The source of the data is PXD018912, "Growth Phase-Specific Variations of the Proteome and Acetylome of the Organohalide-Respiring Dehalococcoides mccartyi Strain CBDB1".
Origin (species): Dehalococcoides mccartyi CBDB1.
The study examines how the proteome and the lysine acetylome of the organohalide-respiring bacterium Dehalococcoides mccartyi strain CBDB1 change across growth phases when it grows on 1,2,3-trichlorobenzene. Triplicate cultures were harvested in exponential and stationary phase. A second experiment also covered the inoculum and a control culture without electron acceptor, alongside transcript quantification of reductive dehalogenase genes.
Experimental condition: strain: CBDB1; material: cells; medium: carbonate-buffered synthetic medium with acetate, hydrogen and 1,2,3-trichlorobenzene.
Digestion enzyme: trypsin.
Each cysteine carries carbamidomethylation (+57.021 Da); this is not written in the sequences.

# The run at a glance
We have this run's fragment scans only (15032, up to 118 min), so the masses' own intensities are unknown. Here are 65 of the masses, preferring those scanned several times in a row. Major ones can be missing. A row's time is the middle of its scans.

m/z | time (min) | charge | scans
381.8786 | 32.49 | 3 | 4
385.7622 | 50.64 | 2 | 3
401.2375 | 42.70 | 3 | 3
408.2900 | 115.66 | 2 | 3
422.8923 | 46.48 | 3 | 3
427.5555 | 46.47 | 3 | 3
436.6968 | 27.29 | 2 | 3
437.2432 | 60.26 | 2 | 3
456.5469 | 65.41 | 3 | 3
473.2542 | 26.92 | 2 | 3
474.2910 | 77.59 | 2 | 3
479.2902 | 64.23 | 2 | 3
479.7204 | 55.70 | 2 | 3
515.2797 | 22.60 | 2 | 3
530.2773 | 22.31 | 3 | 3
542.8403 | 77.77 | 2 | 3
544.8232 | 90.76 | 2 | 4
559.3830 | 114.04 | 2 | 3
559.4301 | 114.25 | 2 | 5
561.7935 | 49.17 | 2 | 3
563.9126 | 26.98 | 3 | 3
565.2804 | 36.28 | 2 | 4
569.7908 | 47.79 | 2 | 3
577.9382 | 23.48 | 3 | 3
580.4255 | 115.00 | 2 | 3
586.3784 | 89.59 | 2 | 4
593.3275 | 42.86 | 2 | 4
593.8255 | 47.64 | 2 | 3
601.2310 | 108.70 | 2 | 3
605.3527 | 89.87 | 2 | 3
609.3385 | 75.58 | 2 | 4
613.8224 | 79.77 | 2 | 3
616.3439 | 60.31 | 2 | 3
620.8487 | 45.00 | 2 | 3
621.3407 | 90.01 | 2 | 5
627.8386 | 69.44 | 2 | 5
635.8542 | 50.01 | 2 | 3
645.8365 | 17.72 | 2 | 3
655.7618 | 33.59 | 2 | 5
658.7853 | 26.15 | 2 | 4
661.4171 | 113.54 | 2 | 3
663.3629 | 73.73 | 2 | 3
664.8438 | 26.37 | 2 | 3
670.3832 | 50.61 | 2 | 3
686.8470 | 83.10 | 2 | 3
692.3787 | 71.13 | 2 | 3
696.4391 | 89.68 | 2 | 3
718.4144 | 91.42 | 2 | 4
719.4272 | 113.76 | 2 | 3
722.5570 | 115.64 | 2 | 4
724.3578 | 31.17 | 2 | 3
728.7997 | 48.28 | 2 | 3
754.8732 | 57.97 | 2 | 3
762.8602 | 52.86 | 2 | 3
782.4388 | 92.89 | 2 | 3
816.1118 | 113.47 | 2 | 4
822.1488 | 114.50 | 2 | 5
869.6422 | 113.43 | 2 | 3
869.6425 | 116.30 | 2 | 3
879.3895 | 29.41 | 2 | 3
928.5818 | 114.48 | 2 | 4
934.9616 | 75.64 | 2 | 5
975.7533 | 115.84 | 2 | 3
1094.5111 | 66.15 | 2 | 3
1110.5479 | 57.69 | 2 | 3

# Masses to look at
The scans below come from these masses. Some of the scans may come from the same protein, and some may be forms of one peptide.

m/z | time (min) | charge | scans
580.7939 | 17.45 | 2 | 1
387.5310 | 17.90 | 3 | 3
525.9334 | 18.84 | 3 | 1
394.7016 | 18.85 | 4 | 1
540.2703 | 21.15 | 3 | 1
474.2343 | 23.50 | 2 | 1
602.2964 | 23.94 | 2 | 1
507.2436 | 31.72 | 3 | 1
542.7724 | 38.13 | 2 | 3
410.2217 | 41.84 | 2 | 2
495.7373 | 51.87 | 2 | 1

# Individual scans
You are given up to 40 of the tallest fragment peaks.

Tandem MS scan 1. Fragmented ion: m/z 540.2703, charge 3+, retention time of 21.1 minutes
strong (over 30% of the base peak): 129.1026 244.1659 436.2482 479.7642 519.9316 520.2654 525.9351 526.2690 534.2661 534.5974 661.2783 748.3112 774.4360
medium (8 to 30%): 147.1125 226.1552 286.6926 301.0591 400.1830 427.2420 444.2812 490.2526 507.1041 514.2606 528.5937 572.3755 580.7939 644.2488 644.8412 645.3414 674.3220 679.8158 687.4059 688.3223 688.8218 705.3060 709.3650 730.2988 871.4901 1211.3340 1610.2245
Peak labels: y1 +K (147.1125), y2 +P (244.1659), y4 +SL (444.2812), y5 +K (572.3755), y5^2 (286.6926), y6 +D (687.4059), y7 +S (774.4360), y8 +P (871.4901), y8^2 (436.2482), y9^2 +S (479.7642), y11^2 +SD (580.7939), y12^2 +K (644.8412), y13^2 +E (709.3650), b6 (661.2783), b7 +S (748.3112), b13^2 (688.3223), y1-H2O (129.1026), y2-H2O (226.1552), y8-H2O^2 (427.2420), b6-NH3 (644.2488), b7-H2O (730.2988), parent-H2O^3 (534.2661), parent-NH3^3 (534.5974), y12^2+i (645.3414), b13^2+i (688.8218)
Assignment: (carb)-GTEKSDSPSDKSLPK
Confidence: medium
Next best: none found
From: Hydrogenase, group 3, VhuG subunit (cbdbA596, A0A916KM36), if the peptide is right

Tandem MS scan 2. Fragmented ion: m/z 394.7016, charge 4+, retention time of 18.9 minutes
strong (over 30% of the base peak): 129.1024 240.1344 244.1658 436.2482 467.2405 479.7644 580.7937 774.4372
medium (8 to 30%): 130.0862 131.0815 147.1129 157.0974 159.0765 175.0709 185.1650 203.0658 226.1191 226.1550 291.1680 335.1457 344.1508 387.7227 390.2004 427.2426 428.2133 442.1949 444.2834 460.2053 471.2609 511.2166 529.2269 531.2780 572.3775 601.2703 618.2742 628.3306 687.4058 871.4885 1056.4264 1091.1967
Peak labels: y1 +K (147.1129), y2 +P (244.1658), y4 +SL (444.2834), y5 +K (572.3775), y6 +D (687.4058), y7 +S (774.4372), y7^2 (387.7227), y8 +P (871.4885), y8^2 (436.2482), y8^3 (291.1680), y9^2 +S (479.7644), y11^2 +SD (580.7937), b2 +GT (159.0765), b6 (618.2742), y1-H2O (129.1024), y1-NH3 (130.0862), y2-H2O (226.1550), y8-H2O^2 (427.2426), b7-H2O^2 (344.1508), b12-H2O^2 (601.2703), a2 (131.0815), parent-H2O^4 (390.2004), int SD-CO (175.0709), int SD (203.0658), int PSDK (428.2133), int EKSD (460.2053), int PSDKSL (628.3306)
Assignment: GTEKSDSPSDKSLPK
Confidence: high
Next best: none found
From: Hydrogenase, group 3, VhuG subunit (cbdbA596, A0A916KM36)

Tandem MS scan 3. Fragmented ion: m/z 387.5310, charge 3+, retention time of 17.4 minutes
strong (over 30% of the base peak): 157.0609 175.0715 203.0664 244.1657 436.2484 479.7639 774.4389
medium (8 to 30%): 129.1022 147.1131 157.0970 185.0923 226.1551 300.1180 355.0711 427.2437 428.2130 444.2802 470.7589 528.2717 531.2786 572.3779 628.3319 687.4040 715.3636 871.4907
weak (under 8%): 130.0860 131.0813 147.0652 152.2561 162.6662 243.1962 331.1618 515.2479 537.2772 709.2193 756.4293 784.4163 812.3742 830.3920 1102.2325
Compared with scan 2, the neutral mass is about 415.21 Da lighter. Shared peaks include that scan's y2, y4, y5, y6, y7, y8, y8^2 and y9^2. Shifted by that mass: scan 2's b6 to 203.0664 (b2 here).
Peak labels: y1 +K (147.1131), y2 +P (244.1657), y4 +SL (444.2802), y5 +K (572.3779), y6 +D (687.4040), y7 +S (774.4389), y8 +P (871.4907), y8^2 (436.2484), y9^2 +S (479.7639), y10^2 +D (537.2772), b2 +SD (203.0664), y1-H2O (129.1022), y1-NH3 (130.0860), y2-H2O (226.1551), y7-H2O (756.4293), y8-H2O^2 (427.2437), y9-H2O^2 (470.7589), y10-H2O^2 (528.2717), a2 (175.0715), int SP-CO (157.0970), int SP (185.0923), int DSP (300.1180), int SDK (331.1618), int PSDK (428.2130), int PSDKS (515.2479), int PSDKSL (628.3319)
Assignment: SDSPSDKSLPK
Confidence: high
Next best: none found
From: Hydrogenase, group 3, VhuG subunit (cbdbA596, A0A916KM36)

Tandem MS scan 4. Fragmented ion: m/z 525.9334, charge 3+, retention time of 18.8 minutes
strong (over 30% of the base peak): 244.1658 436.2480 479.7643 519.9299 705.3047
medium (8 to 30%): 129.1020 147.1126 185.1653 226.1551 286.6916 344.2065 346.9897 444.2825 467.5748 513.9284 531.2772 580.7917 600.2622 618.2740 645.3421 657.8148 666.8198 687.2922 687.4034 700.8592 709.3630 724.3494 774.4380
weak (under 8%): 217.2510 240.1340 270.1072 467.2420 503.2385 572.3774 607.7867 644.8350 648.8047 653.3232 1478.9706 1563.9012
The same neutral mass as scan 2, in a different charge state and at about the same time. Recurring here: that scan's y2, y4, y5, y6, y7, y8^2, y9^2 and y11^2.
Peak labels: y1 +K (147.1126), y2 +P (244.1658), y4 +SL (444.2825), y5 +K (572.3774), y5^2 (286.6916), y6 +D (687.4034), y6^2 (344.2065), y7 +S (774.4380), y8^2 +P (436.2480), y9^2 +S (479.7643), y11^2 +SD (580.7917), y12^2 +K (644.8350), y13^2 +E (709.3630), b6 (618.2740), b7 +S (705.3047), b13^2 (666.8198), y1-H2O (129.1020), y2-H2O (226.1551), b3-H2O (270.1072), b6-H2O (600.2622), b7-H2O (687.2922), b13-H2O^2 (657.8148), parent-H2O^3 (519.9299), y12^2+i (645.3421)
Assignment: GTEKSDSPSDKSLPK
Confidence: high
Next best: none found
From: Hydrogenase, group 3, VhuG subunit (cbdbA596, A0A916KM36)

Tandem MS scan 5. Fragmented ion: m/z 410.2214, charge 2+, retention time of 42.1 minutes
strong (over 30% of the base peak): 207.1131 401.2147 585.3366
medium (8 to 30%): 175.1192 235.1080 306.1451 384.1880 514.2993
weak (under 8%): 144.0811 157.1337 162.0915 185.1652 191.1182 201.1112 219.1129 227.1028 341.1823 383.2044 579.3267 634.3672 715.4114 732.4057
Peak labels: y1 +R (175.1192), y3 +PE (401.2147), y4 +L (514.2993), y5 +A (585.3366), y6 +F (732.4057), b2 +SF (235.1080), b3 +A (306.1451), y3-H2O (383.2044), y3-NH3 (384.1880), a2 (207.1131), int FA-CO (191.1182), int FA (219.1129), int PE (227.1028)
Assignment: SFALPER
Confidence: high
Next best: none found
From: Hydrogenase, group 3, VhuG subunit (cbdbA596, A0A916KM36)

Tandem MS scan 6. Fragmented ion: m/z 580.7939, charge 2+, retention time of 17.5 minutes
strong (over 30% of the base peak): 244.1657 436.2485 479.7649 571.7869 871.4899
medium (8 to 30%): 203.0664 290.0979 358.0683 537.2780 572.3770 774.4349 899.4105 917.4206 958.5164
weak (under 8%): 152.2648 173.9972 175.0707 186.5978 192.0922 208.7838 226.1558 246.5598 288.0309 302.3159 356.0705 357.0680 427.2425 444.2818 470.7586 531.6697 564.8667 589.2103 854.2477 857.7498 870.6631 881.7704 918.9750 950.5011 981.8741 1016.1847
The same neutral mass as scan 3, at another charge and at about the same time. Shared peaks include that scan's y2, y4, y5, y7, y8, y8^2, y9^2 and y10^2.
Peak labels: y2 +PK (244.1657), y4 +SL (444.2818), y5 +K (572.3770), y7 +SD (774.4349), y8 +P (871.4899), y8^2 (436.2485), y9 +S (958.5164), y9^2 (479.7649), y10^2 +D (537.2780), b2 +SD (203.0664), b3 +S (290.0979), b6 +PSD (589.2103), b9 +KSL (917.4206), y2-H2O (226.1558), y8-H2O^2 (427.2425), y9-H2O^2 (470.7586), b9-H2O (899.4105), a2 (175.0707), parent-H2O^2 (571.7869)
Assignment: SDSPSDKSLPK
Confidence: high
Next best: none found
From: Hydrogenase, group 3, VhuG subunit (cbdbA596, A0A916KM36)

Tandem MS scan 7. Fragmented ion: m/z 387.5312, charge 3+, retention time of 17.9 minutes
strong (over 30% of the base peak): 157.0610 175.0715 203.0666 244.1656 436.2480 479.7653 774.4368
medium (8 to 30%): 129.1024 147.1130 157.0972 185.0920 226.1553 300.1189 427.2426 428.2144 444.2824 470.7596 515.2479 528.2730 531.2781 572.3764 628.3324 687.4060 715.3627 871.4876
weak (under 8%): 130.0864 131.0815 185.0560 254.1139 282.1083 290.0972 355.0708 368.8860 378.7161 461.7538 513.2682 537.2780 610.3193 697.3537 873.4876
The same precursor as scan 3. The peaks in common include scan 3's y4, y5, y6, y7, y8, y8^2, y9^2 and y10^2.
Peak labels: y1 +K (147.1130), y2 +P (244.1656), y4 +SL (444.2824), y5 +K (572.3764), y6 +D (687.4060), y7 +S (774.4368), y8 +P (871.4876), y8^2 (436.2480), y9^2 +S (479.7653), y10^2 +D (537.2780), b2 +SD (203.0666), b3 +S (290.0972), y1-H2O (129.1024), y1-NH3 (130.0864), y2-H2O (226.1553), y7-H2O^2 (378.7161), y8-H2O^2 (427.2426), y9-H2O^2 (470.7596), y10-H2O^2 (528.2730), b2-H2O (185.0560), a2 (175.0715), int SP-CO (157.0972), int SP (185.0920), int DSP-H2O (282.1083), int DSP (300.1189), int PSDK (428.2144), int PSDKS (515.2479), int PSDKSL (628.3324)
Assignment: SDSPSDKSLPK
Confidence: high
Next best: none found
From: Hydrogenase, group 3, VhuG subunit (cbdbA596, A0A916KM36)

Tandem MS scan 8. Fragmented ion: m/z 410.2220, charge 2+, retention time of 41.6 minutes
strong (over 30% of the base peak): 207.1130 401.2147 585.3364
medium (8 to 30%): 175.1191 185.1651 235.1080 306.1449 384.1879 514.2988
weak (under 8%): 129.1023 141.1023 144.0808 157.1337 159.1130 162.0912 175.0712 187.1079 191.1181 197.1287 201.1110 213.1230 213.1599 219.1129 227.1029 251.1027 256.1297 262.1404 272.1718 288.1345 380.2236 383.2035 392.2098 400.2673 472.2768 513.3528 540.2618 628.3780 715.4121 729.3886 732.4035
The same precursor as scan 5. The peaks in common include scan 5's b2, b3, y1, y3, y4, y5 and y6.
Peak labels: y1 +R (175.1191), y3 +PE (401.2147), y4 +L (514.2988), y5 +A (585.3364), y6 +F (732.4035), b2 +SF (235.1080), b3 +A (306.1449), y3-H2O (383.2035), y3-NH3 (384.1879), b3-H2O (288.1345), a2 (207.1130), int FA-CO (191.1181), int FA (219.1129), int PE (227.1029)
Assignment: SFALPER
Confidence: high
Next best: none found
From: Hydrogenase, group 3, VhuG subunit (cbdbA596, A0A916KM36)

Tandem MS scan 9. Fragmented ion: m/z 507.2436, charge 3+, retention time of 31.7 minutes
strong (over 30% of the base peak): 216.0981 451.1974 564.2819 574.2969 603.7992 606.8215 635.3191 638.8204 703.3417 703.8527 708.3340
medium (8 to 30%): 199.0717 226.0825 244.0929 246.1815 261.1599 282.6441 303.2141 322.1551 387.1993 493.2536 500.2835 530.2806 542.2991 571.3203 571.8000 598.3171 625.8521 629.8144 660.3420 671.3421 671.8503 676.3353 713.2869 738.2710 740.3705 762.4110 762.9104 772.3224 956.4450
Peak labels: y2 +M(ox)R (322.1551), y3 +E (451.1974), y4 +L (564.2819), y4^2 (282.6441), y5 +A (635.3191), y9^2 (574.2969), y10^2 +E (638.8204), y11^2 +E (703.3417), b2 +NE (244.0929), b6 (772.3224), b8 +LA (956.4450), y3-CH4SO (387.1993), y4-CH4SO (500.2835), y5-CH4SO (571.3203), y9-CH4SO^2 (542.2991), y10-CH4SO^2 (606.8215), y10-H2O^2 (629.8144), y11-CH4SO^2 (671.3421), b2-H2O (226.0825), a2 (216.0981)
Assignment: NEENRELALEM(ox)R
Confidence: high
Next best: none found
From: Hydrogenase, group 3, VhuG subunit (cbdbA596, A0A916KM36)

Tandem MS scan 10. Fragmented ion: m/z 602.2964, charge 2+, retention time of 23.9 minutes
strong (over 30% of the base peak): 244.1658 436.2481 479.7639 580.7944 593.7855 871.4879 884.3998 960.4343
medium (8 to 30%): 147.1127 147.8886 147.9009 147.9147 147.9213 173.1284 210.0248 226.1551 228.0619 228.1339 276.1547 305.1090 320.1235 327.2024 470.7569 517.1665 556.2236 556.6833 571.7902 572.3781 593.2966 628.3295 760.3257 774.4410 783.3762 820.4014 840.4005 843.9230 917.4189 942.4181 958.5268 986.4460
Against scan 6, this peptide measures about 43.00 Da heavier. Recurring here: that scan's y2, y5, y7, y8, y8^2, y9 and y9^2. Moved by the same mass: that scan's b9 to 960.4343.
Peak labels: y1 +K (147.1127), y2 +P (244.1658), y5 +KSL (572.3781), y7 +SD (774.4410), y8 +P (871.4879), y8^2 (436.2481), y9 +S (958.5268), y9^2 (479.7639), b9 (960.4343), y2-H2O (226.1551), y9-H2O^2 (470.7569), b2-H2O (228.0619), b9-H2O (942.4181), a3 (305.1090), parent-H2O^2 (593.2966), parent-NH3^2 (593.7855), int PSDKSL (628.3295)
Assignment: (carb)-SDSPSDKSLPK
Confidence: fairly high
Next best: none found
From: Hydrogenase, group 3, VhuG subunit (cbdbA596, A0A916KM36)

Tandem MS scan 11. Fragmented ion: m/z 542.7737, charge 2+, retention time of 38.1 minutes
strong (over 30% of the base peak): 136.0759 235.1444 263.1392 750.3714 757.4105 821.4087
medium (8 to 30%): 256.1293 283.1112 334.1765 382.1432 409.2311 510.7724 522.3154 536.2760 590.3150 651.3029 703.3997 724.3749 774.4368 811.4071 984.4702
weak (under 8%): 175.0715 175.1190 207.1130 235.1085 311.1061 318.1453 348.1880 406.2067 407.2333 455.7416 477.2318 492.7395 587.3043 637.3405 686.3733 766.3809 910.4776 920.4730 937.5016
Peak labels: y3 +M(ox)IK (407.2333), y4 +E (536.2760), y5 +D (651.3029), y6 +V (750.3714), y7 +A (821.4087), y8 +Y (984.4702), y8^2 (492.7395), b2 +VY (263.1392), b3 +A (334.1765), y5-CH4SO (587.3043), y6-CH4SO (686.3733), y7-CH4SO (757.4105), y8-CH4SO (920.4730), a2 (235.1444), int YA-CO (207.1130), int YA (235.1085), imm. Y (136.0759)
Assignment: VYAVDEM(ox)IK via the M+1 peak
Confidence: high
Next best: none found
From: Hydrogenase, group 3, VhuG subunit (cbdbA596, A0A916KM36)

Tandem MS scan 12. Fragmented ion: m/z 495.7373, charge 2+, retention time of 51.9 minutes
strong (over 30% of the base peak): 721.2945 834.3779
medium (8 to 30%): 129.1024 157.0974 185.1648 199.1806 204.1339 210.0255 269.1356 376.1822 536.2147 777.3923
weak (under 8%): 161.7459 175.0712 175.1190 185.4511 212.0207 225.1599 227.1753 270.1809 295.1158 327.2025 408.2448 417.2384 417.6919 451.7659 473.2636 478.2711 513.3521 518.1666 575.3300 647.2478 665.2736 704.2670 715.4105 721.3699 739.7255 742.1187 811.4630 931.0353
Peak labels: y2 +GK (204.1339), y4 +GD (376.1822), y5 +C (536.2147), y7 +GQ (721.2945), y8 +L (834.3779), y8^2 (417.6919), b1 +(carb)-L (157.0974), b2 +L (270.1809), b3 +G (327.2025), y6-NH3 (647.2478), y7-NH3 (704.2670), a1 (129.1024)
Assignment: (carb)-LLGQCGDGK
Confidence: fairly high
Next best: none found
From: Hydrogenase, group 3, VhuG subunit (cbdbA596, A0A916KM36)

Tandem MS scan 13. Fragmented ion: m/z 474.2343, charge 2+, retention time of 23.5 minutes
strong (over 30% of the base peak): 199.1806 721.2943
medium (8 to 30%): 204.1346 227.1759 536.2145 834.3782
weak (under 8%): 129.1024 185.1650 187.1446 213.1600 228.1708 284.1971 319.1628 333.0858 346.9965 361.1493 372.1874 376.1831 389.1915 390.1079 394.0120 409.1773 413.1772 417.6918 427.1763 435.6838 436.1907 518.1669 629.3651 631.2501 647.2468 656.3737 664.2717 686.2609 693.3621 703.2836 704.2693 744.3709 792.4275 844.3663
Against scan 12, this peptide measures about 43.01 Da lighter. Shared peaks include scan 12's y2, y4, y5, y7, y8 and y8^2. Shifted by that mass: that scan's b2 to 227.1759, b3 to 284.1971.
Peak labels: y2 +GK (204.1346), y3 +D (319.1628), y4 +G (376.1831), y5 +C (536.2145), y6 +Q (664.2717), y7 +G (721.2943), y7^2 (361.1493), y8 +L (834.3782), y8^2 (417.6918), b2 +LL (227.1759), b3 +G (284.1971), y1-H2O (129.1024), y6-NH3 (647.2468), y7-H2O (703.2836), y7-NH3 (704.2693), y8-NH3^2 (409.1773), a2 (199.1806), int CGD (333.0858), int CGDG (390.1079)
Assignment: LLGQCGDGK
Confidence: high
Next best: none found
From: Hydrogenase, group 3, VhuG subunit (cbdbA596, A0A916KM36)

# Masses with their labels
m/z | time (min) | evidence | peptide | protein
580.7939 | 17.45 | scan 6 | SDSPSDKSLPK | cbdbA596
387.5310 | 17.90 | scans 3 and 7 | SDSPSDKSLPK | cbdbA596
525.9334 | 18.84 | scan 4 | GTEKSDSPSDKSLPK | cbdbA596
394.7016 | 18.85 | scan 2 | GTEKSDSPSDKSLPK | cbdbA596
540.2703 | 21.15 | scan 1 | (carb)-GTEKSDSPSDKSLPK (uncertain) | cbdbA596, if the peptide is right
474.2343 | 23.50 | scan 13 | LLGQCGDGK | cbdbA596
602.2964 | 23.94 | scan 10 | (carb)-SDSPSDKSLPK | cbdbA596
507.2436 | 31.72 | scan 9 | NEENRELALEM(ox)R | cbdbA596
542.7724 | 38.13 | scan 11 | VYAVDEM(ox)IK via the M+1 peak | cbdbA596
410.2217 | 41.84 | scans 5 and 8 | SFALPER | cbdbA596
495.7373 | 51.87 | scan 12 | (carb)-LLGQCGDGK | cbdbA596

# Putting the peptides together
- Scans 2, 3, 4, 5, 6, 7, 8, 9, 10, 11, 12 and 13: 6 peptides of Hydrogenase, group 3, VhuG subunit (cbdbA596, A0A916KM36). These scans cover residues 46-54, 72-83, 123-137, 142-150 and 177-183 of its 312 residues. Scan 1 may belong here too.